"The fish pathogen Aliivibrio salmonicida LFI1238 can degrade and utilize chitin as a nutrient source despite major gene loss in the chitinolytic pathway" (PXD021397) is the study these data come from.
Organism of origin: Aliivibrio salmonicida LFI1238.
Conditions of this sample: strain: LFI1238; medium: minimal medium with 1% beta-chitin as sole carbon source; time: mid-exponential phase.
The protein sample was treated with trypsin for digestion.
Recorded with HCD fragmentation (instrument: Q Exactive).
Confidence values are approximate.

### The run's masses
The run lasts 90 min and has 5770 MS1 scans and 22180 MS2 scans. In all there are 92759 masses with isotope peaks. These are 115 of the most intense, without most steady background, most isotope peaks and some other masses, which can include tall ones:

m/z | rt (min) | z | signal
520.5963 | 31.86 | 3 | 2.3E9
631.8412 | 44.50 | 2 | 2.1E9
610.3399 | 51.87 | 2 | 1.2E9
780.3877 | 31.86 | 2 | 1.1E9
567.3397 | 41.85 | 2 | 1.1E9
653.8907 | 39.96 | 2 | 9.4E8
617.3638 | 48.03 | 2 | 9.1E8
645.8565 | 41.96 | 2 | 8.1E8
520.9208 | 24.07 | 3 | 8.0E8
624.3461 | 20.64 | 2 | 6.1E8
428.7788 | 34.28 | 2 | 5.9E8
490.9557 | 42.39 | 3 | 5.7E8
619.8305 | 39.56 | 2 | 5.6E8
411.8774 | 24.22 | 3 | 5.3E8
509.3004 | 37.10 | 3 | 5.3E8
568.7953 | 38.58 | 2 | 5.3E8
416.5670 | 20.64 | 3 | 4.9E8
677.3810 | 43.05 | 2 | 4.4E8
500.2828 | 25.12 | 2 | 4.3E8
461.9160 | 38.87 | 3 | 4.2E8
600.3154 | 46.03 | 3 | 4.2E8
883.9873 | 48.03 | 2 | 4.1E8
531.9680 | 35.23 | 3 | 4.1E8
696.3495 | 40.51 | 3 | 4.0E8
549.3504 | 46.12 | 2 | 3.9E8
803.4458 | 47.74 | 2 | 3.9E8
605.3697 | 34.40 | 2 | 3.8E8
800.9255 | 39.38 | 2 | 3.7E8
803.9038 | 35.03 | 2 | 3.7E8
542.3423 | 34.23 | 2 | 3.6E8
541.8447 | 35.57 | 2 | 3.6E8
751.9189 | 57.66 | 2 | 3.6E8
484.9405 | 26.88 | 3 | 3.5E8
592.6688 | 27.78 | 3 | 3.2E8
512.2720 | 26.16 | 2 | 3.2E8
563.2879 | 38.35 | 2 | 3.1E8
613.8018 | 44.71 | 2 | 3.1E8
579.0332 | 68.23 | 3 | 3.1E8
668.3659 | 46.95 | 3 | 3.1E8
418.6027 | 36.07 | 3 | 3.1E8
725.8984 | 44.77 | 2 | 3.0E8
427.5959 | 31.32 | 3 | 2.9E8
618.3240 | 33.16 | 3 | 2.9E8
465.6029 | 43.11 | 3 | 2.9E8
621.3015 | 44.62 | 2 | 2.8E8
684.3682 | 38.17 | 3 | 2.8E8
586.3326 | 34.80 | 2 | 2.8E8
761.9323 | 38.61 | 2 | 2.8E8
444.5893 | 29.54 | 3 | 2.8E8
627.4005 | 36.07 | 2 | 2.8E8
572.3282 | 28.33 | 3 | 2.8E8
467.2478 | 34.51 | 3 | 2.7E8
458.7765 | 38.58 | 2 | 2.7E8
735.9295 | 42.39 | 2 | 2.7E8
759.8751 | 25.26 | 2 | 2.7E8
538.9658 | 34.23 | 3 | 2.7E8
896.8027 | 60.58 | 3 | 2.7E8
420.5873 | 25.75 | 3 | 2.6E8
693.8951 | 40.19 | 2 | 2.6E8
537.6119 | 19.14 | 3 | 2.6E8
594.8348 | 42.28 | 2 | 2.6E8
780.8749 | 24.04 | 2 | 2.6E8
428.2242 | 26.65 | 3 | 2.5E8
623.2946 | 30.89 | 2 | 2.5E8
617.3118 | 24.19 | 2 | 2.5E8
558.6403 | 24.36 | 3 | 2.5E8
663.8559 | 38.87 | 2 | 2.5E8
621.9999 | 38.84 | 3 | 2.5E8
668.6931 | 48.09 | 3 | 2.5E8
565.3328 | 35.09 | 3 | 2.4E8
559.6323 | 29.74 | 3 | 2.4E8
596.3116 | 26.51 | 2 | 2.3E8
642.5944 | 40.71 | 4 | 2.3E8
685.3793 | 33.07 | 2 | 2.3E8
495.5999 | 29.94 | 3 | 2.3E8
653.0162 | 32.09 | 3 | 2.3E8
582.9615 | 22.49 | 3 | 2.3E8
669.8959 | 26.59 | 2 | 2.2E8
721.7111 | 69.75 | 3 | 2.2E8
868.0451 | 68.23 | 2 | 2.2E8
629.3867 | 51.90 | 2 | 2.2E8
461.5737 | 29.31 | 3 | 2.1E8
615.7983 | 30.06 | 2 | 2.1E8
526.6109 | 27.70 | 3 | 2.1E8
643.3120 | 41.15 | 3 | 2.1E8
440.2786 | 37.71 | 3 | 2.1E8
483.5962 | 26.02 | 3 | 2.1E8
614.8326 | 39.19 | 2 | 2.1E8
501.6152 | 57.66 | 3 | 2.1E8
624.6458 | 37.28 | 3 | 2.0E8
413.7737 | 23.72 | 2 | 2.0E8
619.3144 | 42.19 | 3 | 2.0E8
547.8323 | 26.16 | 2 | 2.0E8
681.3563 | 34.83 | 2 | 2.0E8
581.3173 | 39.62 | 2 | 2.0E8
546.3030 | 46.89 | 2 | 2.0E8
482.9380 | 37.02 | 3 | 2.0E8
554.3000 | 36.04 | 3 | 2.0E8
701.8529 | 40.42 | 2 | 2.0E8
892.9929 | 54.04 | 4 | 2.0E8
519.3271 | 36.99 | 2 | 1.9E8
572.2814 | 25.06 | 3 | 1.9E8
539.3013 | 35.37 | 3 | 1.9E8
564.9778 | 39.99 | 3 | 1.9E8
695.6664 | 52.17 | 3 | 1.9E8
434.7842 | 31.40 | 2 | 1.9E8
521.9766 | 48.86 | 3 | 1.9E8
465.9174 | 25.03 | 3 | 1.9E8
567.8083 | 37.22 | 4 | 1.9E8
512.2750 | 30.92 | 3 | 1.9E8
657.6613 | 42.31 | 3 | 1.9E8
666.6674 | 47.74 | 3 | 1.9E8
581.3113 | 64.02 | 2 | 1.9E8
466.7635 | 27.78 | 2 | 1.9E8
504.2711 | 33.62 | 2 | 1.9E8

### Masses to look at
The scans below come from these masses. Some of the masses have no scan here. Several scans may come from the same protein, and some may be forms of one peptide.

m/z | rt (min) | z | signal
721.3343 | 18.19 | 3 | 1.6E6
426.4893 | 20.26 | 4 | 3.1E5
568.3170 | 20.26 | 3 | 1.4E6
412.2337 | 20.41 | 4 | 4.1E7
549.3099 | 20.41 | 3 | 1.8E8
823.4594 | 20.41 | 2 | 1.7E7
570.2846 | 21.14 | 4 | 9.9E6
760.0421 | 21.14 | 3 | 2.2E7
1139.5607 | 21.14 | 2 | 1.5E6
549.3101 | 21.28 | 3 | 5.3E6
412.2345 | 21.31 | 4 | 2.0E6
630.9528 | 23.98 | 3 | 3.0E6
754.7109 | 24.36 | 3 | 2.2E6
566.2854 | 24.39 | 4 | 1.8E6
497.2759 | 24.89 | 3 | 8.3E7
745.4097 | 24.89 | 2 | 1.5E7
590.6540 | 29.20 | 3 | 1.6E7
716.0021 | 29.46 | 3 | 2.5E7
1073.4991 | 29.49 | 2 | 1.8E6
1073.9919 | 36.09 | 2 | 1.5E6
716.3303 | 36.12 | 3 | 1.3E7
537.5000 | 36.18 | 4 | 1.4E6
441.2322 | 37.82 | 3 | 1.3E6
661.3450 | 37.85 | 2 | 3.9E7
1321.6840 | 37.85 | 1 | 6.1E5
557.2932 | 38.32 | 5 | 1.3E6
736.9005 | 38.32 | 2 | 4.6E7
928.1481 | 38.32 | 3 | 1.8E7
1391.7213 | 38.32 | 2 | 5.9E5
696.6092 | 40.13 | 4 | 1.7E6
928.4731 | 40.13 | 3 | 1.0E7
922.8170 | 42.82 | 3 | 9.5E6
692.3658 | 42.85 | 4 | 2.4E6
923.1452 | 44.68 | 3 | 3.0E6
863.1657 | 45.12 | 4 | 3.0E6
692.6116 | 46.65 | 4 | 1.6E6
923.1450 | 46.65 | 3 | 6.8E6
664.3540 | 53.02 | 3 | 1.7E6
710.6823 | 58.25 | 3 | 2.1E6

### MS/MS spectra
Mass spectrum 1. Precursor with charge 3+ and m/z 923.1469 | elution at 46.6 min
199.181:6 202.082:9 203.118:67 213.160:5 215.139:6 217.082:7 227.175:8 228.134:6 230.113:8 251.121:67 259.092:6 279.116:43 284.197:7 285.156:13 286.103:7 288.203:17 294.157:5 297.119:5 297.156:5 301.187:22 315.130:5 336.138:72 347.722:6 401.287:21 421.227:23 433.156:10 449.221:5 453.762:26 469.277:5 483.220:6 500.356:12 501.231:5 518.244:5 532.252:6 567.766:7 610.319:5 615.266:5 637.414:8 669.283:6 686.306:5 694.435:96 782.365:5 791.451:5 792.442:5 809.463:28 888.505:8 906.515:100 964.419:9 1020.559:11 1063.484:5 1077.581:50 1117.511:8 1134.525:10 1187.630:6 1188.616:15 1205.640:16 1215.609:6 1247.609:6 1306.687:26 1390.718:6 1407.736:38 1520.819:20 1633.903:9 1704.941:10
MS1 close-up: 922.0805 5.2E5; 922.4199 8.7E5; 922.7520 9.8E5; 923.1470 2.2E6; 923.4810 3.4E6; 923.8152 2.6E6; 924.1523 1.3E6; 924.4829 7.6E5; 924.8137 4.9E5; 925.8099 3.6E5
Ion assignments: 288.203 is y2, 401.287 is y3, 500.356 is y4, 637.414 is y5, 694.435 is y6, 347.722 is y6++, 809.463 is y7, 906.515 is y8, 453.762 is y8++, 1020.559 is y9, 1077.581 is y10, 1205.640 is y11, 1306.687 is y12, 1407.736 is y13, 1520.819 is y14, 1633.903 is y15, 1704.941 is y16, 279.116 is b2, 336.138 is b3, 449.221 is b4, 964.419 is b9, 1063.484 is b10, 1134.525 is b11, 1247.609 is b12, 792.442 is y7-NH3, 1188.616 is y11-NH3, 1390.718 is y13-NH3, 251.121 is a2, 421.227 is a4, 199.181 is LL-CO internal, 202.082 is NS internal, 213.160 is VI internal, 215.139 is LT internal, 217.082 is SE internal, 227.175 is LL internal, 228.134 is IN internal, 230.113 is TQ internal, 284.197 is VAL internal, 285.156 is GIN internal, 294.157 is GHV internal, 297.119 is EGQ-H2O internal, 315.130 is EGQ internal
Putative peptide: FMGINSEGQVALLTTQGNPN[Deamidated]GHVILR [very strong]

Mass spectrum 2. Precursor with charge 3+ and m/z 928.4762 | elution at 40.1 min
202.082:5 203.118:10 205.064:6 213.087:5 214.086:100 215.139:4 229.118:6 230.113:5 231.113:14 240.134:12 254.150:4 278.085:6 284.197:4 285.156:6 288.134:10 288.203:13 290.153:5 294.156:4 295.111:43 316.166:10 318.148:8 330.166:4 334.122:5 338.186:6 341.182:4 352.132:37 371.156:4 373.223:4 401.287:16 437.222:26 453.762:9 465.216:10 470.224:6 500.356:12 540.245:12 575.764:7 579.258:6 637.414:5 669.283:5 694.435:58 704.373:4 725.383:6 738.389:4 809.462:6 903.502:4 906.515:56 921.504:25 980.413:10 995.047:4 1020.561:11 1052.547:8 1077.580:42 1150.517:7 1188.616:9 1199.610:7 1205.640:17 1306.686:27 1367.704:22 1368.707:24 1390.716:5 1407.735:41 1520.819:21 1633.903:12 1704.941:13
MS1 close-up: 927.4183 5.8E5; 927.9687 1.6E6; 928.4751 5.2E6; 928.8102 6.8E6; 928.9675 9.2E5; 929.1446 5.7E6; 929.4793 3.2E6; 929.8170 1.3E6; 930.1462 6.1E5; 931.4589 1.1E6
Against scan 1, this peptide measures about 15.99 Da heavier. Shared peaks include scan 1's y9, y10, y11, y12, y13, y14, y15 and y16. Moved by the same mass: scan 1's b2 to 295.111, b3 to 352.132, b4 to 465.216, b9 to 980.413, b11 to 1150.517.
Ion assignments: 288.203 is y2, 401.287 is y3, 500.356 is y4, 637.414 is y5, 694.435 is y6, 809.462 is y7, 906.515 is y8, 453.762 is y8++, 1020.561 is y9, 1077.580 is y10, 1205.640 is y11, 1306.686 is y12, 1407.735 is y13, 704.373 is y13++, 1520.819 is y14, 1633.903 is y15, 1704.941 is y16, 995.047 is y19++, 295.111 is b2, 352.132 is b3, 465.216 is b4, 579.258 is b5, 980.413 is b9, 1150.517 is b11, 1188.616 is y11-NH3, 1390.716 is y13-NH3, 231.113 is b2-CH4SO, 288.134 is b3-CH4SO, 334.122 is b3-H2O, 1199.610 is b12-CH4SO, 437.222 is a4, 202.082 is NS internal, 205.064 is M[Oxidation]G internal, 213.087 is PN[Deamidated] internal, 215.139 is LT internal, 230.113 is TQ internal, 284.197 is VAL internal, 285.156 is GIN internal, 294.156 is GHV internal, 318.148 is M[Oxidation]GI internal
Putative peptide: FM[Oxidation]GINSEGQVALLTTQGNPN[Deamidated]GHVILR [very strong]

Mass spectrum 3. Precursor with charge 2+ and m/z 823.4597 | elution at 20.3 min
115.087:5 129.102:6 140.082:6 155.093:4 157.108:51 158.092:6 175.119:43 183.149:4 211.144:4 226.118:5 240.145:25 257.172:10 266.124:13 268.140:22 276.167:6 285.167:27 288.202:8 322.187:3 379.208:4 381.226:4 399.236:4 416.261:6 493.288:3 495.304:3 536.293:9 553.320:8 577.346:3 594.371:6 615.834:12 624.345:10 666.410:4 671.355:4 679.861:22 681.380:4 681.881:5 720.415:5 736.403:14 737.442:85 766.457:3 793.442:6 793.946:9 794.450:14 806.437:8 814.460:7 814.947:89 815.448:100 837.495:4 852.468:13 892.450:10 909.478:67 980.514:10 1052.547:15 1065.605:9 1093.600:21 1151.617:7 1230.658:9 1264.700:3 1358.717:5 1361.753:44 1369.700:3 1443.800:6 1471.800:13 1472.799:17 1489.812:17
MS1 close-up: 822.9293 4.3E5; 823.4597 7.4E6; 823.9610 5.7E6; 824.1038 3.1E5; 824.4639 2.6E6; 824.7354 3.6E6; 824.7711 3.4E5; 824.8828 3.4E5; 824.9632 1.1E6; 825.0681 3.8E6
Ion assignments: 175.119 is y1, 288.202 is y2, 416.261 is y3, 553.320 is y4, 666.410 is y5, 737.442 is y6, 852.468 is y7, 1052.547 is y9, 1151.617 is y10, 1264.700 is y11, 1361.753 is y12, 681.380 is y12++, 1489.812 is y13, 285.167 is b2, 495.304 is b4, 594.371 is b5, 794.450 is b7, 909.478 is b8, 980.514 is b9, 1093.600 is b10, 1230.658 is b11, 615.834 is b11++, 1358.717 is b12, 679.861 is b12++, 1471.800 is b13, 736.403 is b13++, 157.108 is y1-H2O, 158.092 is y1-NH3, 399.236 is y3-NH3, 536.293 is y4-NH3, 720.415 is y6-NH3, 624.345 is y11-NH3++, 268.140 is b2-NH3, 577.346 is b5-NH3, 892.450 is b8-NH3, 671.355 is b12-NH3++, 257.172 is a2, 766.457 is a7, 1065.605 is a10, 1443.800 is a13, 814.460 is precursor-H2O++, 814.947 is precursor-NH3++, 183.149 is PL-CO internal, 211.144 is PL internal, 226.118 is QP internal, 266.124 is HQ internal, 322.187 is AIH internal, 379.208 is IHQ internal, 681.881 is y12++ iso1, 815.448 is precursor-NH3++ iso1, 1472.799 is b13 iso1
Putative peptide: RQPLVAEDAIHQIR [very strong]

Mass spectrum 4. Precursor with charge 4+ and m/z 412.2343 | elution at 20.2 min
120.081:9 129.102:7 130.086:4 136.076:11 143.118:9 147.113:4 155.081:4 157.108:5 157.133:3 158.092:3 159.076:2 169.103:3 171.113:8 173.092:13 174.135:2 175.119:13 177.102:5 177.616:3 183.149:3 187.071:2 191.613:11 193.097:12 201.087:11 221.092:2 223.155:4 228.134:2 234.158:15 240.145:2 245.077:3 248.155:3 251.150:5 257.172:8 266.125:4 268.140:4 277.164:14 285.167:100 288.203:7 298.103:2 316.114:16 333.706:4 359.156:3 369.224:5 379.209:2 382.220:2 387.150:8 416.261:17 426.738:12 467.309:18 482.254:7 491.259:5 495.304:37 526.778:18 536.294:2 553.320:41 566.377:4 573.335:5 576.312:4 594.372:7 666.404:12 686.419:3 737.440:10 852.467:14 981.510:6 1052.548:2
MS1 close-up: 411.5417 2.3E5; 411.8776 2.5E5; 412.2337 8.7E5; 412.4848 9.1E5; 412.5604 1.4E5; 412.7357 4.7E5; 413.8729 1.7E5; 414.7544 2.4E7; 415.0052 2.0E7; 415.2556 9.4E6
The same neutral mass as scan 3, in a different charge state and at about the same time. The peaks in common include scan 3's y1, y2, y3, y4, y5, y6, y7 and y9.
Ion assignments: 175.119 is y1, 288.203 is y2, 416.261 is y3, 553.320 is y4, 277.164 is y4++, 666.404 is y5, 333.706 is y5++, 737.440 is y6, 369.224 is y6++, 852.467 is y7, 426.738 is y7++, 981.510 is y8, 491.259 is y8++, 1052.548 is y9, 526.778 is y9++, 576.312 is y10++, 285.167 is b2, 382.220 is b3, 191.613 is b3++, 495.304 is b4, 248.155 is b4++, 594.372 is b5, 157.108 is y1-H2O, 158.092 is y1-NH3, 536.294 is y4-NH3, 268.140 is b2-NH3, 257.172 is a2, 467.309 is a4, 566.377 is a5, 143.118 is VA-CO internal, 159.076 is DA-CO internal, 171.113 is VA internal, 173.092 is AE-CO internal, 187.071 is DA internal, 201.087 is AE internal, 223.155 is IH-CO internal, 245.077 is ED internal, 251.150 is IH internal, 266.125 is HQ internal, 298.103 is AED-H2O internal, 316.114 is AED internal, 379.209 is IHQ internal, 387.150 is AEDA internal
Putative peptide: RQPLVAEDAIHQIR [very strong]

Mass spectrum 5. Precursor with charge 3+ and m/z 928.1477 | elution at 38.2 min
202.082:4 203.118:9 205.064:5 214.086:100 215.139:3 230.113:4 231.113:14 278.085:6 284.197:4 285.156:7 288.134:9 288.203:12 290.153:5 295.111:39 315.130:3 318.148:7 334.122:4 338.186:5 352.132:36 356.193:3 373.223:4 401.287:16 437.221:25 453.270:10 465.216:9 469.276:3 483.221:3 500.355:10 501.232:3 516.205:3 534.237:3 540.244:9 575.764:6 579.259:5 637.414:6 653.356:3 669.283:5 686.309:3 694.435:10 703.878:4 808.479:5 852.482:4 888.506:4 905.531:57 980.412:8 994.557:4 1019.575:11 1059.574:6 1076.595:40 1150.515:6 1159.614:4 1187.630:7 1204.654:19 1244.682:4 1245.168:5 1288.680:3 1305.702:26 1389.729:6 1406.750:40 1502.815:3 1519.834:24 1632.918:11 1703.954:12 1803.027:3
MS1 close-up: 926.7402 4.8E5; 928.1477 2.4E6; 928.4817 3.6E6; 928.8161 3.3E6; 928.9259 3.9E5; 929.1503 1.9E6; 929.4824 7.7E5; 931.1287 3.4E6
Against scan 2, this peptide measures about 0.99 Da lighter. Shared peaks include scan 2's b5, b9, b11, y2, y3, y4, y5 and y6. Shifted by that mass, divided by the ion's charge: that scan's y7 to 808.479, y8 to 905.531, y8++ to 453.270, y9 to 1019.575, y10 to 1076.595.
Ion assignments: 288.203 is y2, 401.287 is y3, 500.355 is y4, 637.414 is y5, 694.435 is y6, 808.479 is y7, 905.531 is y8, 453.270 is y8++, 1019.575 is y9, 1076.595 is y10, 1204.654 is y11, 1305.702 is y12, 653.356 is y12++, 1406.750 is y13, 703.878 is y13++, 1519.834 is y14, 1632.918 is y15, 1703.954 is y16, 852.482 is y16++, 1803.027 is y17, 994.557 is y19++, 1159.614 is y22++, 295.111 is b2, 352.132 is b3, 465.216 is b4, 579.259 is b5, 980.412 is b9, 1150.515 is b11, 888.506 is y8-NH3, 1059.574 is y10-NH3, 1187.630 is y11-NH3, 1288.680 is y12-NH3, 1389.729 is y13-NH3, 1502.815 is y14-NH3, 231.113 is b2-CH4SO, 288.134 is b3-CH4SO, 334.122 is b3-H2O, 437.221 is a4, 202.082 is NS internal, 205.064 is M[Oxidation]G internal, 215.139 is LT internal, 230.113 is TQ internal, 284.197 is VAL internal, 285.156 is GIN internal, 315.130 is EGQ internal, 318.148 is M[Oxidation]GI internal, 356.193 is GQVA internal
Putative peptide: FM[Oxidation]GINSEGQVALLTTQGNPNGHVILR [very strong]

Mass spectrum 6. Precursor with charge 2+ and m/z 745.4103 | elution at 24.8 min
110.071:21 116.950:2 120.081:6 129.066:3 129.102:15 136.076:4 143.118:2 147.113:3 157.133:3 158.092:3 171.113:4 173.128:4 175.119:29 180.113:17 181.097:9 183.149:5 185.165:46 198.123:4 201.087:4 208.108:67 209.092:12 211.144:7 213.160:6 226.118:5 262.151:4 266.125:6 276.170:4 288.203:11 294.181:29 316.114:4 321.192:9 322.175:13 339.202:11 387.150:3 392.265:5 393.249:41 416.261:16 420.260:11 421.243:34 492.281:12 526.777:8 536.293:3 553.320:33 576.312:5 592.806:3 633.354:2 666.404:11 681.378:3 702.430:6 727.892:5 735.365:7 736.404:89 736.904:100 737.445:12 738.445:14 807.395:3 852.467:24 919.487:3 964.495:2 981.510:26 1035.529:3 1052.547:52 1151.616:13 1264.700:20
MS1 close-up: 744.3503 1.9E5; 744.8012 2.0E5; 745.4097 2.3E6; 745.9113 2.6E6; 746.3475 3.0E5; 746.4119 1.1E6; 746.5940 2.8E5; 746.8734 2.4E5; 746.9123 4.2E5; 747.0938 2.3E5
Relative to scan 3, this peptide measures about 156.10 Da lighter. Recurring here: that scan's y4, y5, y6, y7, y9, y10, y11 and y12++. Moved by the same mass: that scan's b4 to 339.202 (b3 here).
Ion assignments: 175.119 is y1, 288.203 is y2, 416.261 is y3, 553.320 is y4, 666.404 is y5, 737.445 is y6, 852.467 is y7, 981.510 is y8, 1052.547 is y9, 526.777 is y9++, 1151.616 is y10, 576.312 is y10++, 1264.700 is y11, 681.378 is y12++, 226.118 is b2, 339.202 is b3, 158.092 is y1-NH3, 536.293 is y4-NH3, 1035.529 is y9-NH3, 208.108 is b2-H2O, 209.092 is b2-NH3, 321.192 is b3-H2O, 322.175 is b3-NH3, 420.260 is b4-H2O, 421.243 is b4-NH3, 492.281 is b5-NH3, 735.365 is b7-H2O, 807.395 is b8-NH3, 919.487 is b9-H2O, 592.806 is b11-H2O++, 198.123 is a2, 736.404 is precursor-H2O++, 143.118 is VA-CO internal, 171.113 is VA internal, 183.149 is PL-CO internal, 185.165 is LV-CO internal, 201.087 is AE internal, 211.144 is PL internal, 213.160 is LV internal, 266.125 is HQ internal, 316.114 is AED internal, 387.150 is AEDA internal, 110.071 is immonium H, 736.904 is precursor-H2O++ iso1
Putative peptide: QPLVAEDAIHQIR [very strong]

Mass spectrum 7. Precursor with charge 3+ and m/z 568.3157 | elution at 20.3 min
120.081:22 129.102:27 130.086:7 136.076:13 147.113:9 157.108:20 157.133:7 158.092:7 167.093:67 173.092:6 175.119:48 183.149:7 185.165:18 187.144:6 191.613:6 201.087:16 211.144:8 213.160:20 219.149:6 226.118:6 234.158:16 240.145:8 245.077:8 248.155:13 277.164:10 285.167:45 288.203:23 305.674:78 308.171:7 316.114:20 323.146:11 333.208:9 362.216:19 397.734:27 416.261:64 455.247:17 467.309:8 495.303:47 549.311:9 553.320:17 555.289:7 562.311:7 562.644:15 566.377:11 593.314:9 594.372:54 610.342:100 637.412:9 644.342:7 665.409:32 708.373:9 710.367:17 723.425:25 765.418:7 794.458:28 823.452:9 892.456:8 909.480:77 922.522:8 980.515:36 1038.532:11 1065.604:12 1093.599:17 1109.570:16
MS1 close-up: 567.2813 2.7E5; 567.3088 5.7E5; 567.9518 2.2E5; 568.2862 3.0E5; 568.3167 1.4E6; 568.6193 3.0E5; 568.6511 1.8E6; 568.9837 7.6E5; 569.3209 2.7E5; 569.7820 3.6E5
Against scan 4, the neutral mass is about 57.02 Da heavier. Shared peaks include that scan's b2, b3++, b4, b4++, b5, y1, y2 and y3. Moved by the same mass, divided by the ion's charge: that scan's y4 to 610.342, y4++ to 305.674, y5 to 723.425, y5++ to 362.216, y8 to 1038.532.
Ion assignments: 175.119 is y1, 288.203 is y2, 416.261 is y3, 610.342 is y4, 305.674 is y4++, 723.425 is y5, 362.216 is y5++, 1038.532 is y8, 1109.570 is y9, 555.289 is y9++, 285.167 is b2, 191.613 is b3++, 495.303 is b4, 248.155 is b4++, 594.372 is b5, 665.409 is b6, 333.208 is b6++, 794.458 is b7, 909.480 is b8, 455.247 is b8++, 980.515 is b9, 1093.599 is b10, 644.342 is b11++, 708.373 is b12++, 157.108 is y1-H2O, 158.092 is y1-NH3, 593.314 is y4-NH3, 892.456 is b8-NH3, 467.309 is a4, 566.377 is a5, 637.412 is a6, 1065.604 is a10, 562.311 is precursor-H2O+++, 562.644 is precursor-NH3+++, 173.092 is AE-CO internal, 183.149 is PL-CO internal, 185.165 is LV-CO internal, 201.087 is AE internal, 211.144 is PL internal, 213.160 is LV internal, 226.118 is QP internal, 245.077 is ED internal, 308.171 is IH[Carbamidomethyl] internal, 316.114 is AED internal, 323.146 is H[Carbamidomethyl]Q internal, 549.311 is IH[Carbamidomethyl]QI internal
Putative peptide: RQPLVAEDAIH[Carbamidomethyl]QIR [strong]

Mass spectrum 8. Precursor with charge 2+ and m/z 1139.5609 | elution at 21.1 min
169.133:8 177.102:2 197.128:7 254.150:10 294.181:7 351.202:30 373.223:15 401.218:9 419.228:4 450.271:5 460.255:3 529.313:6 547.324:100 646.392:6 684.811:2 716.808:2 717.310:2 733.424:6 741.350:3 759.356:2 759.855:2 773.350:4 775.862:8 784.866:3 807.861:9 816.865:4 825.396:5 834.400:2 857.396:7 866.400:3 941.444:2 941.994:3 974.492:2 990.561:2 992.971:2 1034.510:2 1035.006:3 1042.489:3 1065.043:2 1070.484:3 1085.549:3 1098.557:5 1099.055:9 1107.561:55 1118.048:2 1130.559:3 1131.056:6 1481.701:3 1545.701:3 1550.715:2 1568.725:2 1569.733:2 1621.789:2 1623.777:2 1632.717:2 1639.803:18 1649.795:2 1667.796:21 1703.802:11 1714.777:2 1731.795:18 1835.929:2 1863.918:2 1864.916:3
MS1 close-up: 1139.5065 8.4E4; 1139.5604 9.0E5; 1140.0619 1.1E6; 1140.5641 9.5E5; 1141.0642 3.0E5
Ion assignments: 294.181 is y2, 351.202 is y3, 450.271 is y4, 547.324 is y5, 646.392 is y6, 733.424 is y7, 990.561 is y10, 941.444 is b8, 1070.484 is b9, 716.808 is b13++, 1545.701 is b14, 773.350 is b14++, 1632.717 is b15, 816.865 is b15++, 1731.795 is b16, 866.400 is b16++, 992.971 is b19++, 1481.701 is b14-CH4SO, 1568.725 is b15-CH4SO, 807.861 is b15-H2O++, 1667.796 is b16-CH4SO, 1714.777 is b16-NH3, 857.396 is b16-H2O++, 1863.918 is b18-CH4SO, 1042.489 is a9, 1703.802 is a16, 1107.561 is precursor-CH4SO++, 1130.559 is precursor-H2O++, 1131.056 is precursor-NH3++, 169.133 is VP-CO internal, 197.128 is VP internal, 254.150 is PVG internal, 401.218 is PVGF internal, 717.310 is b13++ iso1, 1569.733 is b15-CH4SO iso1, 1864.916 is b18-CH4SO iso1
Putative peptide: TTESQTHREM[Oxidation]ASGLSVPVGFK [very strong]

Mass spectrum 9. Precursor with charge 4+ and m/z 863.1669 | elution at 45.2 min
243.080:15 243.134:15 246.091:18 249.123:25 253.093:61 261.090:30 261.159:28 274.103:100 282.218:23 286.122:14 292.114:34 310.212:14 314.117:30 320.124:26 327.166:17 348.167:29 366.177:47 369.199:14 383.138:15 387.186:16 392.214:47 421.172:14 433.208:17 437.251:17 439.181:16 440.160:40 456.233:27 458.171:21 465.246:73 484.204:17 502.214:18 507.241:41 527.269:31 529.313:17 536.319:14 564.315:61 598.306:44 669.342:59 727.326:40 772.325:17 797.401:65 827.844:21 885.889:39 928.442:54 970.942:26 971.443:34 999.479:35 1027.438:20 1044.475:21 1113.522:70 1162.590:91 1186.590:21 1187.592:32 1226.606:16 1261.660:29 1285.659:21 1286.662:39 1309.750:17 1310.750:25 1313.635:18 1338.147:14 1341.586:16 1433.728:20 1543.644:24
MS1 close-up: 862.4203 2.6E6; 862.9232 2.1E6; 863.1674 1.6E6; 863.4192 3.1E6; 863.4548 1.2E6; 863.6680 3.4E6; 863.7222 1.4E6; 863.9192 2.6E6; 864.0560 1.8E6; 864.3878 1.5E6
Ion assignments: 369.199 is y3, 456.233 is y4, 527.269 is y5, 598.306 is y6, 669.342 is y7, 797.401 is y8, 928.442 is y9, 999.479 is y10, 1113.522 is y11, 1226.606 is y12, 1313.635 is y13, 1338.147 is y27++, 261.090 is b2, 243.080 is b2-H2O, 314.117 is b3-H2O, 458.171 is b5-H2O, 1285.659 is b13-H2O, 274.103 is N[Deamidated]GT internal, 529.313 is PVGFK internal
Putative peptide: EMASGLSVPVGFKN[Deamidated]GTDGSLSTSINAMQAAASGHR [strong]

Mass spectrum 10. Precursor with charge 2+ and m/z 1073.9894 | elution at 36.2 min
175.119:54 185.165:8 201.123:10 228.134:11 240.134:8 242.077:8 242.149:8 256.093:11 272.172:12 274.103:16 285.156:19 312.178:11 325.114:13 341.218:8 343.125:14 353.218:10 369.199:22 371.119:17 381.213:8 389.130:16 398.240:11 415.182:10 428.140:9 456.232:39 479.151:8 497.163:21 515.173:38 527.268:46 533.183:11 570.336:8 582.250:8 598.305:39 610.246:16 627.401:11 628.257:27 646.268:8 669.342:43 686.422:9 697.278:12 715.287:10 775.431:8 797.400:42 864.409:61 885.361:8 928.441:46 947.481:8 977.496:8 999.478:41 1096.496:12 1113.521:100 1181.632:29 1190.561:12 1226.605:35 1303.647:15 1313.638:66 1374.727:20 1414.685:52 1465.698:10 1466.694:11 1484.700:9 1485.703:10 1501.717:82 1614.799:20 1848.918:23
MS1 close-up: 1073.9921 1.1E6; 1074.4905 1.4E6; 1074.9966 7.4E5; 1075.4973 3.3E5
Against scan 9, this peptide measures about 1302.67 Da lighter. The peaks in common include that scan's y6, y7, y8, y9, y10, y11, y12 and y13.
Ion assignments: 175.119 is y1, 312.178 is y2, 369.199 is y3, 456.232 is y4, 527.268 is y5, 598.305 is y6, 669.342 is y7, 797.400 is y8, 928.441 is y9, 999.478 is y10, 1113.521 is y11, 1226.605 is y12, 1313.638 is y13, 1414.685 is y14, 1501.717 is y15, 1614.799 is y16, 274.103 is b3, 389.130 is b4, 533.183 is b6, 646.268 is b7, 1096.496 is y11-NH3, 1484.700 is y15-NH3, 256.093 is b3-H2O, 371.119 is b4-H2O, 428.140 is b5-H2O, 515.173 is b6-H2O, 628.257 is b7-H2O, 715.287 is b8-H2O, 201.123 is SL internal, 228.134 is IN internal, 1485.703 is y15-NH3 iso1
Putative peptide: N[Deamidated]GTDGSLSTSINAMQAAASGHR [very strong]

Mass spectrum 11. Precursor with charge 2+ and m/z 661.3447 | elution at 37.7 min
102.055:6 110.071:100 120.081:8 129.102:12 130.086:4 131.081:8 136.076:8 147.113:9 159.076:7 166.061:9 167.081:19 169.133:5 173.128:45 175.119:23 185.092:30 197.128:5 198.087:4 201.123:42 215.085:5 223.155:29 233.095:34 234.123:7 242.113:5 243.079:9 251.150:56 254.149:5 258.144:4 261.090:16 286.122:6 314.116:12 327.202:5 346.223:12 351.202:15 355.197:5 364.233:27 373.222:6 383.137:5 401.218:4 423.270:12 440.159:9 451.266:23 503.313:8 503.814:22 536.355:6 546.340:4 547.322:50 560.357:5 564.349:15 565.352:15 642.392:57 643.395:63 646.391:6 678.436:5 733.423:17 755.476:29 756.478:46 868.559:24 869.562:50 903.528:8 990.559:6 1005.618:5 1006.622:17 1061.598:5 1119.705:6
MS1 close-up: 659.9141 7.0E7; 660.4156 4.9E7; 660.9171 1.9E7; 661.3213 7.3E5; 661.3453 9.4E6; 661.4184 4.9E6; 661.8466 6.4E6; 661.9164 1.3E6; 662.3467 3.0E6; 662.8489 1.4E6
Compared with scan 8, the neutral mass is about 956.43 Da lighter. The peaks in common include that scan's y3, y5, y6, y7 and y10.
Ion assignments: 147.113 is y1, 351.202 is y3, 547.322 is y5, 646.391 is y6, 733.423 is y7, 903.528 is y9, 990.559 is y10, 1061.598 is y11, 261.090 is b2, 129.102 is y1-H2O, 130.086 is y1-NH3, 243.079 is b2-H2O, 314.116 is b3-H2O, 102.055 is a1, 233.095 is a2, 120.081 is immonium F
Putative peptide: EMASGLSVPVGFK [very strong]
Another precursor seems to contribute: TVLHLIPSGILR, 2+, precursor 659.91. Ions: 175.119 is y1, 201.123 is b2, 451.266 is b4, 564.349 is b5, 642.392 is y6, 755.476 is y7, 868.559 is y8, 1005.618 is y9

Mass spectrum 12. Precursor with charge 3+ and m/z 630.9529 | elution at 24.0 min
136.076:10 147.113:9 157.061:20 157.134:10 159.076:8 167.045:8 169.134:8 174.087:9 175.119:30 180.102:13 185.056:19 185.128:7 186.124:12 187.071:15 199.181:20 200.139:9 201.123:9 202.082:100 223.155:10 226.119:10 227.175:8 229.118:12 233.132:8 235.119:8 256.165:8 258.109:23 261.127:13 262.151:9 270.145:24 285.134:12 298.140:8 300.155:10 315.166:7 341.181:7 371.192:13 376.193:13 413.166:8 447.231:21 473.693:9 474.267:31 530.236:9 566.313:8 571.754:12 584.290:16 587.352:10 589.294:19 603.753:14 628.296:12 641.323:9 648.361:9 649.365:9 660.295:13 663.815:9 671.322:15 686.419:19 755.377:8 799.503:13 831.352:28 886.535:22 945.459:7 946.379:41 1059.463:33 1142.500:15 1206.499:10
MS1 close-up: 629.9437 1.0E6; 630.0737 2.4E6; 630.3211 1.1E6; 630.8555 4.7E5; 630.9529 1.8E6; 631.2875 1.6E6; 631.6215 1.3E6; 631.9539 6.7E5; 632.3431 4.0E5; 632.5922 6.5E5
Ion assignments: 175.119 is y1, 262.151 is y2, 376.193 is y3, 447.231 is y4, 584.290 is y5, 671.322 is y6, 831.352 is y7, 946.379 is y8, 473.693 is y8++, 1059.463 is y9, 530.236 is y9++, 1206.499 is y10, 603.753 is y10++, 660.295 is y11++, 202.082 is b2, 315.166 is b3, 1142.500 is y10-CH4SO, 571.754 is y10-CH4SO++, 628.296 is y11-CH4SO++, 185.056 is b2-NH3, 298.140 is b3-NH3, 413.166 is b4-NH3, 174.087 is a2, 157.134 is AL-CO internal, 159.076 is DA-CO internal, 185.128 is AL internal, 187.071 is DA internal, 201.123 is LD-CO internal, 229.118 is LD internal, 233.132 is LM[Oxidation]-CO internal, 256.165 is AAL internal, 258.109 is DAA internal, 261.127 is LM[Oxidation] internal, 300.155 is LDA internal, 371.192 is LDAA internal
Putative peptide: SNLDAALM[Oxidation]IDC[Carbamidomethyl]SHANSR [very strong]

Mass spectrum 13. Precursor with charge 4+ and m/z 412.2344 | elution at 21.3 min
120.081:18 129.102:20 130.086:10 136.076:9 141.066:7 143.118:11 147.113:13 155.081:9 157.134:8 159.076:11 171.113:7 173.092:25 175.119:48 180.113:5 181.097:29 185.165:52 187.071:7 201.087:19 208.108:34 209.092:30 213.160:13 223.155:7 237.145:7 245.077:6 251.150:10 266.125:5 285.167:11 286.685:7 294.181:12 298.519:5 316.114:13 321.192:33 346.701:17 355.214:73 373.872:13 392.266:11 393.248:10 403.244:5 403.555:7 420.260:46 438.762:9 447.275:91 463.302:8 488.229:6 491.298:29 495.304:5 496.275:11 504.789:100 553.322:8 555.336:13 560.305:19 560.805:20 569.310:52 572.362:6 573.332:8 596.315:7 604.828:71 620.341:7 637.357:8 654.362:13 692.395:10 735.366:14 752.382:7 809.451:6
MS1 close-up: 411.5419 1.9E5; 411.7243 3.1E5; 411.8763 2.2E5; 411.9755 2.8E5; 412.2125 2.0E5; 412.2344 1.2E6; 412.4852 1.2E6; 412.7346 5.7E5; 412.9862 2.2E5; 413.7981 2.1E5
Ion assignments: no assignments
Putative peptide: no peptide assigned

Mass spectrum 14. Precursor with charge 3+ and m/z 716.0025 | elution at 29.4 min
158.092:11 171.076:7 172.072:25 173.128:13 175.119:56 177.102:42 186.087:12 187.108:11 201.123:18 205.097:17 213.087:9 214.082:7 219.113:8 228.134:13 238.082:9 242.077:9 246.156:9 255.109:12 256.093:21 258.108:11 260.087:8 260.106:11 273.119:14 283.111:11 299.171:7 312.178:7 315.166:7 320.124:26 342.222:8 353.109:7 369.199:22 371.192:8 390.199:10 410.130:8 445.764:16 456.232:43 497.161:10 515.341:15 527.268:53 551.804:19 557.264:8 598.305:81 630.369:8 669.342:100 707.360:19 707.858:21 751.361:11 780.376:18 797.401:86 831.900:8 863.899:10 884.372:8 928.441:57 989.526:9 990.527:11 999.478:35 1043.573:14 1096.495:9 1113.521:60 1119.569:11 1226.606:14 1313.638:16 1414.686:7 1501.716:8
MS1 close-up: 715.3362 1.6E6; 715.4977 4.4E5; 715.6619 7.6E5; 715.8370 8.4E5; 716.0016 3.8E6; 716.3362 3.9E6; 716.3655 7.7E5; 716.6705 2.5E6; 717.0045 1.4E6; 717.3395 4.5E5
Against scan 10, this peptide measures about 0.98 Da lighter. Shared peaks include that scan's y8, y9, y10, y11, y12, y13, y14 and y15. Shifted by that mass: that scan's b3 to 273.119.
Ion assignments: 175.119 is y1, 312.178 is y2, 369.199 is y3, 456.232 is y4, 527.268 is y5, 598.305 is y6, 669.342 is y7, 797.401 is y8, 928.441 is y9, 999.478 is y10, 1113.521 is y11, 557.264 is y11++, 1226.606 is y12, 1313.638 is y13, 1414.686 is y14, 1501.716 is y15, 751.361 is y15++, 172.072 is b2, 273.119 is b3, 158.092 is y1-NH3, 780.376 is y8-NH3, 390.199 is y8-H2O++, 1096.495 is y11-NH3, 255.109 is b3-H2O, 256.093 is b3-NH3, 173.128 is SL-CO internal, 186.087 is NA internal, 201.123 is SL internal, 228.134 is IN internal, 242.077 is DGS-H2O internal, 260.087 is DGS internal, 260.106 is MQ internal, 299.171 is INA internal, 315.166 is SIN internal
Putative peptide: NGTDGSLSTSINAMQAAASGHR [very strong]

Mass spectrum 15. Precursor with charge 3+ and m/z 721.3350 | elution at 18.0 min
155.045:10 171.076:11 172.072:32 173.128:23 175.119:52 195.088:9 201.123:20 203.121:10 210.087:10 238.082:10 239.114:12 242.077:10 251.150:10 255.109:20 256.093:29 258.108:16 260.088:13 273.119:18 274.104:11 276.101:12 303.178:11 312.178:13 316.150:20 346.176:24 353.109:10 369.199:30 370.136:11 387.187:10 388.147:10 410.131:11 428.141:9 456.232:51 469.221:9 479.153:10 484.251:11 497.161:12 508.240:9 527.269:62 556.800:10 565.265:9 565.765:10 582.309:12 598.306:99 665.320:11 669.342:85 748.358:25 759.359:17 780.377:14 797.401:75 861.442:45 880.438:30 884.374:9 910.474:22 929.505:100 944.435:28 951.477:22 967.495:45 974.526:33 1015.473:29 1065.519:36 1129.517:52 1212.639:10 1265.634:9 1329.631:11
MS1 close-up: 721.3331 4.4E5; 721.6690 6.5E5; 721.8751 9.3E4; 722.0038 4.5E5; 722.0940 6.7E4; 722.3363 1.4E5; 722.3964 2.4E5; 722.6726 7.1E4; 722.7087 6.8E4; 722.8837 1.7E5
Relative to scan 14, this peptide measures about 16.00 Da heavier. The peaks in common include that scan's y1, y2, y3, y4, y5, y6, y7 and y8. Moved by the same mass, divided by the ion's charge: that scan's y9 to 944.435, y10 to 1015.473, y11 to 1129.517, y11++ to 565.265, y13 to 1329.631.
Ion assignments: 175.119 is y1, 312.178 is y2, 369.199 is y3, 456.232 is y4, 527.269 is y5, 598.306 is y6, 669.342 is y7, 797.401 is y8, 944.435 is y9, 1015.473 is y10, 508.240 is y10++, 1129.517 is y11, 565.265 is y11++, 1329.631 is y13, 665.320 is y13++, 759.359 is y15++, 172.072 is b2, 273.119 is b3, 388.147 is b4, 780.377 is y8-NH3, 880.438 is y9-CH4SO, 951.477 is y10-CH4SO, 1065.519 is y11-CH4SO, 1265.634 is y13-CH4SO, 155.045 is b2-NH3, 255.109 is b3-H2O, 256.093 is b3-NH3, 370.136 is b4-H2O, 428.141 is b5-NH3, 173.128 is SL-CO internal, 195.088 is GH internal, 201.123 is SL internal, 242.077 is DGS-H2O internal, 260.088 is DGS internal, 274.104 is GTD internal, 276.101 is M[Oxidation]Q internal, 565.765 is y11++ iso1
Putative peptide: NGTDGSLSTSINAM[Oxidation]QAAASGHR [very strong]

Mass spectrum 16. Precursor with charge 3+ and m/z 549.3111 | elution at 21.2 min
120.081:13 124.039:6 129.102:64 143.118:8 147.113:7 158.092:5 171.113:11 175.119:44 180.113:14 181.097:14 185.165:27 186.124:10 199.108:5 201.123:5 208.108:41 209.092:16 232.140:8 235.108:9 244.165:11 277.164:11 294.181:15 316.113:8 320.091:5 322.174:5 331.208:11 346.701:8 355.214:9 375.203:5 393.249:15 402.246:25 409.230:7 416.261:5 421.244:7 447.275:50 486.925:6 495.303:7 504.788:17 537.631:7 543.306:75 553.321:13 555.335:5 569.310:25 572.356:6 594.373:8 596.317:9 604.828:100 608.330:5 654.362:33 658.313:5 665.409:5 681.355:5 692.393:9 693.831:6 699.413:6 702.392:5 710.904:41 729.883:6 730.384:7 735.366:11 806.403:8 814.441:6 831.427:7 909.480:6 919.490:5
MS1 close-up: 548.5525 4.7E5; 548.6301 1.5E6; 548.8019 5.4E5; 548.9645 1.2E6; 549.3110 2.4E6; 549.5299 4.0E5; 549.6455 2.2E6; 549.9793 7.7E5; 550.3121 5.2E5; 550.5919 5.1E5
Ion assignments: no assignments
Putative peptide: not identified

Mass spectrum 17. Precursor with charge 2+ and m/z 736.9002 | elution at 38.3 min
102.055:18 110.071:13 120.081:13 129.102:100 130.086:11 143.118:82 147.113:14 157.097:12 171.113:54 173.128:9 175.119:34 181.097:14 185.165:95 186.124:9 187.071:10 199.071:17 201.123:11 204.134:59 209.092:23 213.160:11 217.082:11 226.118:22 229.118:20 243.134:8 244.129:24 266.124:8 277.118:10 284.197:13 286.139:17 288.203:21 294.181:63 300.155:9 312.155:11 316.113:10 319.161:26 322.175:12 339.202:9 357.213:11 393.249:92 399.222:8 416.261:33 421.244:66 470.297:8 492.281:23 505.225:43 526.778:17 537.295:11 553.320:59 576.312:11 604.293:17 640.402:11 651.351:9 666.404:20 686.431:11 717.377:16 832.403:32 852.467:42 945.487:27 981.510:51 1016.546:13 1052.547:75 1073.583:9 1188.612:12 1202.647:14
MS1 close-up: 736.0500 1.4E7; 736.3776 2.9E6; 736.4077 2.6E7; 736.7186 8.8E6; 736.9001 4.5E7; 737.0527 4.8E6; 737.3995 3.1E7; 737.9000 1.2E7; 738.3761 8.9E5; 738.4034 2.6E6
Compared with scan 6, this peptide measures about 17.02 Da lighter. Recurring here: scan 6's y3, y4, y5, y7, y8, y9, y9++ and y10++. Shifted by that mass: that scan's b2 to 209.092, b3 to 322.175.
Ion assignments: 175.119 is y1, 288.203 is y2, 416.261 is y3, 553.320 is y4, 666.404 is y5, 852.467 is y7, 981.510 is y8, 1052.547 is y9, 526.778 is y9++, 576.312 is y10++, 209.092 is b2, 322.175 is b3, 421.244 is b4, 492.281 is b5, 604.293 is b6-NH3, 181.097 is a2, 294.181 is a3, 393.249 is a4, 300.155 is VAE internal, 316.113 is AED internal, 102.055 is immonium E, 110.071 is immonium H
Putative peptide: [Gln->pyro-Glu]-QPLVAEDAIHQIR [very strong]
Another precursor seems to contribute: GILDKIDLVGEDGK, 2+, precursor 736.40. Ions: 147.113 is y1, 171.113 is b2, 204.134 is y2, 284.197 is b3, 319.161 is y3, 399.222 is b4, 505.225 is y5, 640.402 is b6, 717.377 is y7, 832.403 is y8, 945.487 is y9, 1073.583 is y10, 1188.612 is y11

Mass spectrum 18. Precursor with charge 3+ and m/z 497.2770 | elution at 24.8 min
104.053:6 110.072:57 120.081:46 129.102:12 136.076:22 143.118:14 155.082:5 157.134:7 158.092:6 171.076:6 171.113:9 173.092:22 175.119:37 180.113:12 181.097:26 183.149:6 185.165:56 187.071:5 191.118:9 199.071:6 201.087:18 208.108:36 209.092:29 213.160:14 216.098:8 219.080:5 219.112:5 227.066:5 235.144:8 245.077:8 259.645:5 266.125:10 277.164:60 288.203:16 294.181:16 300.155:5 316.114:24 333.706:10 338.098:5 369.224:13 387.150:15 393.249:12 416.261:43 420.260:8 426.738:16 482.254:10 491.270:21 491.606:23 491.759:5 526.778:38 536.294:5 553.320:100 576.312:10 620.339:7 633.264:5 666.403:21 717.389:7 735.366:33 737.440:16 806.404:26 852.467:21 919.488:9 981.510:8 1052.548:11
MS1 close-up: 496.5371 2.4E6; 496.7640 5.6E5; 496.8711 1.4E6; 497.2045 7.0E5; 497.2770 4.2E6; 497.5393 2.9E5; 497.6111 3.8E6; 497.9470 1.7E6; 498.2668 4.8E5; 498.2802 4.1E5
Same neutral mass as scan 6, at another charge and at about the same time. Recurring here: that scan's y4, y5, y6, y7, y8, y9, y9++ and y10++.
Ion assignments: 175.119 is y1, 288.203 is y2, 416.261 is y3, 553.320 is y4, 277.164 is y4++, 666.403 is y5, 333.706 is y5++, 737.440 is y6, 369.224 is y6++, 852.467 is y7, 426.738 is y7++, 981.510 is y8, 1052.548 is y9, 526.778 is y9++, 576.312 is y10++, 158.092 is y1-NH3, 536.294 is y4-NH3, 482.254 is y8-H2O++, 208.108 is b2-H2O, 209.092 is b2-NH3, 420.260 is b4-H2O, 620.339 is b6-H2O, 735.366 is b7-H2O, 806.404 is b8-H2O, 919.488 is b9-H2O, 491.270 is precursor-H2O+++, 143.118 is VA-CO internal, 171.113 is VA internal, 173.092 is AE-CO internal, 185.165 is LV-CO internal, 187.071 is DA internal, 201.087 is AE internal, 213.160 is LV internal, 227.066 is ED-H2O internal, 245.077 is ED internal, 266.125 is HQ internal, 300.155 is VAE internal, 316.114 is AED internal, 387.150 is AEDA internal, 110.072 is immonium H, 491.606 is precursor-H2O+++ iso1
Putative peptide: QPLVAEDAIHQIR [very strong]

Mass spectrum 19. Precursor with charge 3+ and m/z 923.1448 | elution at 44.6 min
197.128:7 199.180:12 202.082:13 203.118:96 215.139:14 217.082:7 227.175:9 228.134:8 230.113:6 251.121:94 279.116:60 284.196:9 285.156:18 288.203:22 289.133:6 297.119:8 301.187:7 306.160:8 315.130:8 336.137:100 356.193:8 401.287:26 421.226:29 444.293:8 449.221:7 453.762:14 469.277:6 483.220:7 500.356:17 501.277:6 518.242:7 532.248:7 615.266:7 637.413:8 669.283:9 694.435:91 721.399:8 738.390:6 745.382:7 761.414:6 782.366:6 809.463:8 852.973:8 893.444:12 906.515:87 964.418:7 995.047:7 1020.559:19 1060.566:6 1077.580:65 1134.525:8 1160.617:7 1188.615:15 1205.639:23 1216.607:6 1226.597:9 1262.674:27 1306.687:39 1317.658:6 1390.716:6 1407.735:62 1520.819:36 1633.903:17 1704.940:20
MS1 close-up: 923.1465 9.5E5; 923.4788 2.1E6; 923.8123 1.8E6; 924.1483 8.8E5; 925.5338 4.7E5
Same precursor as scan 1, but 2 min earlier. Shared peaks include scan 1's y9, y10, y11, y12, y13, y14, y15 and y16.
Ion assignments: 288.203 is y2, 401.287 is y3, 500.356 is y4, 637.413 is y5, 694.435 is y6, 809.463 is y7, 906.515 is y8, 453.762 is y8++, 1020.559 is y9, 1077.580 is y10, 1205.639 is y11, 1306.687 is y12, 1407.735 is y13, 1520.819 is y14, 1633.903 is y15, 1704.940 is y16, 852.973 is y16++, 995.047 is y19++, 279.116 is b2, 336.137 is b3, 449.221 is b4, 964.418 is b9, 1134.525 is b11, 1188.615 is y11-NH3, 1390.716 is y13-NH3, 251.121 is a2, 421.226 is a4, 197.128 is LT-H2O internal, 199.180 is LL-CO internal, 202.082 is NS internal, 215.139 is LT internal, 217.082 is SE internal, 227.175 is LL internal, 228.134 is IN internal, 230.113 is TQ internal, 284.196 is VAL internal, 285.156 is GIN internal, 297.119 is EGQ-H2O internal, 315.130 is EGQ internal, 356.193 is GQVA internal
Putative peptide: FMGINSEGQVALLTTQGNPN[Deamidated]GHVILR [very strong]

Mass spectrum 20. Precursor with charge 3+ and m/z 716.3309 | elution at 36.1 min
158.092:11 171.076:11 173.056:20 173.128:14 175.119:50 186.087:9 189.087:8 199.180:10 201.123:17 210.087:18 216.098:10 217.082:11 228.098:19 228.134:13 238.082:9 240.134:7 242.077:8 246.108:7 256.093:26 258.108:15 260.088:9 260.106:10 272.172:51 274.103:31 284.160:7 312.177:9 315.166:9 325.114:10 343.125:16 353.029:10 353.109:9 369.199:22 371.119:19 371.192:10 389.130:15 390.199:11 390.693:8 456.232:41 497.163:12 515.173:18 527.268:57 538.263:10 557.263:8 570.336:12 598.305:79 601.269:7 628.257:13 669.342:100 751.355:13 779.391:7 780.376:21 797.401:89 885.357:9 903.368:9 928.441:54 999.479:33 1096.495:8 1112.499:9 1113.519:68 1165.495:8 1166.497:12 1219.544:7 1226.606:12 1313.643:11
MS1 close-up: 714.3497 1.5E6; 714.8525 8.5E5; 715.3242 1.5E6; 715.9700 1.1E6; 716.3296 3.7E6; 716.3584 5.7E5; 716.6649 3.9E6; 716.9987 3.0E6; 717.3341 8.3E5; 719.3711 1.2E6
Same neutral mass as scan 10, at another charge and at about the same time. The peaks in common include scan 10's y6, y7, y8, y9, y10, y11, y12 and y13.
Ion assignments: 175.119 is y1, 312.177 is y2, 369.199 is y3, 456.232 is y4, 527.268 is y5, 598.305 is y6, 669.342 is y7, 797.401 is y8, 928.441 is y9, 999.479 is y10, 1113.519 is y11, 557.263 is y11++, 1226.606 is y12, 1313.643 is y13, 751.355 is y15++, 173.056 is b2, 274.103 is b3, 389.130 is b4, 1219.544 is b13, 158.092 is y1-NH3, 779.391 is y8-H2O, 780.376 is y8-NH3, 390.199 is y8-H2O++, 390.693 is y8-NH3++, 1096.495 is y11-NH3, 256.093 is b3-H2O, 371.119 is b4-H2O, 515.173 is b6-H2O, 628.257 is b7-H2O, 903.368 is b10-H2O, 246.108 is a3, 171.076 is ST-H2O internal, 173.128 is SL-CO internal, 186.087 is NA internal, 189.087 is ST internal, 201.123 is SL internal, 216.098 is ASG internal, 217.082 is TD internal, 228.134 is IN internal, 242.077 is DGS-H2O internal, 260.088 is DGS internal, 260.106 is MQ internal, 315.166 is SIN internal
Putative peptide: N[Deamidated]GTDGSLSTSINAMQAAASGHR [very strong]

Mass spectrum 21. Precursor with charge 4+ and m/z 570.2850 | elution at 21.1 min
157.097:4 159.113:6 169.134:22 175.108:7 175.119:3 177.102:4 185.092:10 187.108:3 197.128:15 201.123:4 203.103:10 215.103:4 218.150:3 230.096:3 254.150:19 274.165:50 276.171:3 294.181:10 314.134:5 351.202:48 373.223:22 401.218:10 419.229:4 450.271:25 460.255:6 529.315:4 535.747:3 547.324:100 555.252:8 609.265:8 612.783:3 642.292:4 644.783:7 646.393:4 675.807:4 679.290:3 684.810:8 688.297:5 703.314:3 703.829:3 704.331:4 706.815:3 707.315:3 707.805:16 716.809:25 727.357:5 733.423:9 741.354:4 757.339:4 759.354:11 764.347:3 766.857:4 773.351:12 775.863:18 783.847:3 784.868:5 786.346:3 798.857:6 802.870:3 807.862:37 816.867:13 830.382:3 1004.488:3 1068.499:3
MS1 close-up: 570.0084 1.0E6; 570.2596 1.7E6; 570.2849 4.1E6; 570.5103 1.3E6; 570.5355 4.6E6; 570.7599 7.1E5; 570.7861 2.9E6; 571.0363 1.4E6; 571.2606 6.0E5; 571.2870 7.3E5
The same neutral mass as scan 8, in a different charge state and at about the same time. Recurring here: that scan's b14++, b15++, y2, y3, y4, y5, y6 and y7.
Ion assignments: 294.181 is y2, 351.202 is y3, 450.271 is y4, 547.324 is y5, 274.165 is y5++, 646.393 is y6, 733.423 is y7, 203.103 is b2, 535.747 is b9++, 609.265 is b10++, 644.783 is b11++, 688.297 is b12++, 716.809 is b13++, 773.351 is b14++, 816.867 is b15++, 276.171 is y2-H2O, 185.092 is b2-H2O, 314.134 is b3-H2O, 679.290 is b12-H2O++, 707.805 is b13-H2O++, 764.347 is b14-H2O++, 807.862 is b15-H2O++, 175.108 is a2, 157.097 is VG internal, 159.113 is SV-CO internal, 169.134 is VP-CO internal, 187.108 is SV internal, 197.128 is VP internal, 201.123 is LS internal, 254.150 is PVG internal, 401.218 is PVGF internal
Putative peptide: TTESQTHREM[Oxidation]ASGLSVPVGFK [very strong]

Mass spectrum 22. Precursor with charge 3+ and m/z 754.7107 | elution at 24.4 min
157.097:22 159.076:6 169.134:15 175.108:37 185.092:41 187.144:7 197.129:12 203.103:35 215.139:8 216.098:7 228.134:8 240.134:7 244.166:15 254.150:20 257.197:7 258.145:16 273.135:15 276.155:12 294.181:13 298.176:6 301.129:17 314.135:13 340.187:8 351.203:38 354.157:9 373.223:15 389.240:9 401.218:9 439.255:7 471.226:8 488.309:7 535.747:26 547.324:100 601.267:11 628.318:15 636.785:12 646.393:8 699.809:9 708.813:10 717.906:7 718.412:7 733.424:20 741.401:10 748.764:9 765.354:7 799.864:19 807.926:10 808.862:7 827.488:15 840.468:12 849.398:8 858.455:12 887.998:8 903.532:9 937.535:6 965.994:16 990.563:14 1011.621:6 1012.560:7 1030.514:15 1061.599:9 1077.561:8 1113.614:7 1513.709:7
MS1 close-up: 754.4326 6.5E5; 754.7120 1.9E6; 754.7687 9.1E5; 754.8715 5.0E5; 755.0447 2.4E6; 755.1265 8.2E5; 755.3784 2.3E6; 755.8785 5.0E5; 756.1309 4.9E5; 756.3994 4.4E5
Relative to scan 8, this peptide measures about 16.00 Da lighter. Recurring here: scan 8's y2, y3, y5, y6, y7 and y10. Shifted by that mass, divided by the ion's charge: that scan's b13++ to 708.813, b14++ to 765.354.
Ion assignments: 294.181 is y2, 351.203 is y3, 547.324 is y5, 646.393 is y6, 733.424 is y7, 903.532 is y9, 990.563 is y10, 1061.599 is y11, 807.926 is y15++, 858.455 is y16++, 965.994 is y18++, 1030.514 is y19++, 203.103 is b2, 471.226 is b8++, 535.747 is b9++, 601.267 is b10++, 636.785 is b11++, 708.813 is b13++, 765.354 is b14++, 185.092 is b2-H2O, 314.135 is b3-H2O, 699.809 is b13-H2O++, 799.864 is b15-H2O++, 849.398 is b16-H2O++, 175.108 is a2, 157.097 is VG internal, 159.076 is AS internal, 169.134 is VP-CO internal, 197.129 is VP internal, 216.098 is SQ internal, 240.134 is SGL-H2O internal, 254.150 is PVG internal, 258.145 is SGL internal, 401.218 is PVGF internal
Putative peptide: TTESQTHREMASGLSVPVGFK [very strong]

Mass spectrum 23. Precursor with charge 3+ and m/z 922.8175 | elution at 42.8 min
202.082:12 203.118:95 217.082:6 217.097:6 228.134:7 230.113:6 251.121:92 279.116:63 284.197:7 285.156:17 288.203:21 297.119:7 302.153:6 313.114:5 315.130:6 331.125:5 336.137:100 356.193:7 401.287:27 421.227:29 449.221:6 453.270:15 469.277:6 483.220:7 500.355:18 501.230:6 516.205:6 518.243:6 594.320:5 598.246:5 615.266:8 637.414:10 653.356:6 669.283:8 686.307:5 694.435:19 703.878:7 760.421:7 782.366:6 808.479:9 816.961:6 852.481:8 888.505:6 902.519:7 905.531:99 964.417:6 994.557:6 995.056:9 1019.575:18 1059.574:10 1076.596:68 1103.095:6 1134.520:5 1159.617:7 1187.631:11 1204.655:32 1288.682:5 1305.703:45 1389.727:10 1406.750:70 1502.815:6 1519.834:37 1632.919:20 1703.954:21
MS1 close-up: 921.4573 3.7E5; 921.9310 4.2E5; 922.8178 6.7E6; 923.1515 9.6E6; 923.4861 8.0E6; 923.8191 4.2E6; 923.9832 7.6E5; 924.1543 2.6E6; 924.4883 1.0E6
Against scan 19, this peptide measures about 0.98 Da lighter. The peaks in common include that scan's b4, b9, b11, y2, y3, y4, y5 and y6. Moved by the same mass, divided by the ion's charge: that scan's y7 to 808.479, y8 to 905.531, y8++ to 453.270, y9 to 1019.575, y10 to 1076.596.
Ion assignments: 288.203 is y2, 401.287 is y3, 500.355 is y4, 637.414 is y5, 694.435 is y6, 808.479 is y7, 905.531 is y8, 453.270 is y8++, 1019.575 is y9, 1076.596 is y10, 1204.655 is y11, 1305.703 is y12, 653.356 is y12++, 1406.750 is y13, 703.878 is y13++, 1519.834 is y14, 760.421 is y14++, 1632.919 is y15, 816.961 is y15++, 1703.954 is y16, 852.481 is y16++, 994.557 is y19++, 1159.617 is y22++, 279.116 is b2, 336.137 is b3, 449.221 is b4, 964.417 is b9, 1134.520 is b11, 888.505 is y8-NH3, 1059.574 is y10-NH3, 1187.631 is y11-NH3, 594.320 is y11-NH3++, 1288.682 is y12-NH3, 1389.727 is y13-NH3, 1502.815 is y14-NH3, 251.121 is a2, 421.227 is a4, 202.082 is NS internal, 217.082 is SE internal, 228.134 is IN internal, 230.113 is TQ internal, 284.197 is VAL internal, 285.156 is GIN internal, 297.119 is EGQ-H2O internal, 302.153 is MGI internal, 313.114 is NSE-H2O internal, 315.130 is EGQ internal, 331.125 is NSE internal, 356.193 is GQVA internal, 995.056 is y19++ iso1
Putative peptide: FMGINSEGQVALLTTQGNPNGHVILR [very strong]

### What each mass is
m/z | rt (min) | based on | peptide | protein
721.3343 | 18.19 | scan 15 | NGTDGSLSTSINAM[Oxidation]QAAASGHR | aroF
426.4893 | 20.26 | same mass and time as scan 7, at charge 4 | RQPLVAEDAIH[Carbamidomethyl]QIR | aroF
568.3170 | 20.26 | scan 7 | RQPLVAEDAIH[Carbamidomethyl]QIR | aroF
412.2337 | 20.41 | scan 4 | RQPLVAEDAIHQIR | aroF
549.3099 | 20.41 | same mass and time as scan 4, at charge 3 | RQPLVAEDAIHQIR | aroF
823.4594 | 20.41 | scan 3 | RQPLVAEDAIHQIR | aroF
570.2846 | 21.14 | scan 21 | TTESQTHREM[Oxidation]ASGLSVPVGFK | aroF
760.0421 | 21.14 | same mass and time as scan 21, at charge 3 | TTESQTHREM[Oxidation]ASGLSVPVGFK | aroF
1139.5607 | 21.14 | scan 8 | TTESQTHREM[Oxidation]ASGLSVPVGFK | aroF
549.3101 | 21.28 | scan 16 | unassigned | -
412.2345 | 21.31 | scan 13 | unassigned | -
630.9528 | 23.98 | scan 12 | SNLDAALM[Oxidation]IDC[Carbamidomethyl]SHANSR | aroF
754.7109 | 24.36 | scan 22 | TTESQTHREMASGLSVPVGFK | aroF
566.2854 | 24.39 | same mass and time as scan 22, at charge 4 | TTESQTHREMASGLSVPVGFK | aroF
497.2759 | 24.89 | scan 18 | QPLVAEDAIHQIR | aroF
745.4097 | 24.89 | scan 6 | QPLVAEDAIHQIR | aroF
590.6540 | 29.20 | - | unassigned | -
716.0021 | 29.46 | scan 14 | NGTDGSLSTSINAMQAAASGHR | aroF
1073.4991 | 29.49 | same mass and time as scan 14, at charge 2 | NGTDGSLSTSINAMQAAASGHR | aroF
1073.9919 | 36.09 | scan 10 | N[Deamidated]GTDGSLSTSINAMQAAASGHR | aroF
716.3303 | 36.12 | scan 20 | N[Deamidated]GTDGSLSTSINAMQAAASGHR | aroF
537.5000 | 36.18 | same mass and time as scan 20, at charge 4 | N[Deamidated]GTDGSLSTSINAMQAAASGHR | aroF
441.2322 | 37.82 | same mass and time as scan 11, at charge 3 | EMASGLSVPVGFK | aroF
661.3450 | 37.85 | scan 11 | EMASGLSVPVGFK | aroF
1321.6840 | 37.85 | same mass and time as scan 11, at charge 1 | EMASGLSVPVGFK | aroF
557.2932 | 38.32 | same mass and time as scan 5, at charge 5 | FM[Oxidation]GINSEGQVALLTTQGNPNGHVILR | aroF
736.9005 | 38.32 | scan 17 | [Gln->pyro-Glu]-QPLVAEDAIHQIR | aroF
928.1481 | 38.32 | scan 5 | FM[Oxidation]GINSEGQVALLTTQGNPNGHVILR | aroF
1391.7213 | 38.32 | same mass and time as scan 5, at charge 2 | FM[Oxidation]GINSEGQVALLTTQGNPNGHVILR | aroF
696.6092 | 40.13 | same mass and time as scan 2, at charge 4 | FM[Oxidation]GINSEGQVALLTTQGNPN[Deamidated]GHVILR | aroF
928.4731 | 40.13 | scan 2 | FM[Oxidation]GINSEGQVALLTTQGNPN[Deamidated]GHVILR | aroF
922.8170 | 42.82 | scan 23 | FMGINSEGQVALLTTQGNPNGHVILR | aroF
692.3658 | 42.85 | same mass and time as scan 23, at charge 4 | FMGINSEGQVALLTTQGNPNGHVILR | aroF
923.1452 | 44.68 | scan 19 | FMGINSEGQVALLTTQGNPN[Deamidated]GHVILR | aroF
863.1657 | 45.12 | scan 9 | EMASGLSVPVGFKN[Deamidated]GTDGSLSTSINAMQAAASGHR | aroF
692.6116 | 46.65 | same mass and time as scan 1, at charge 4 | FMGINSEGQVALLTTQGNPN[Deamidated]GHVILR | aroF
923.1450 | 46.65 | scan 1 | FMGINSEGQVALLTTQGNPN[Deamidated]GHVILR | aroF
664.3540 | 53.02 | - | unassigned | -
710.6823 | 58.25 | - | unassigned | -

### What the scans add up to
- Scans 1, 2, 3, 4, 5, 6, 7, 8, 9, 10, 11, 12, 14, 15, 17, 18, 19, 20, 21, 22 and 23: 8 peptides of Phospho-2-dehydro-3-deoxyheptonate aldolase (aroF, B6EGC3). These scans cover residues 167-235, 257-273 and 278-291 of its 357 residues.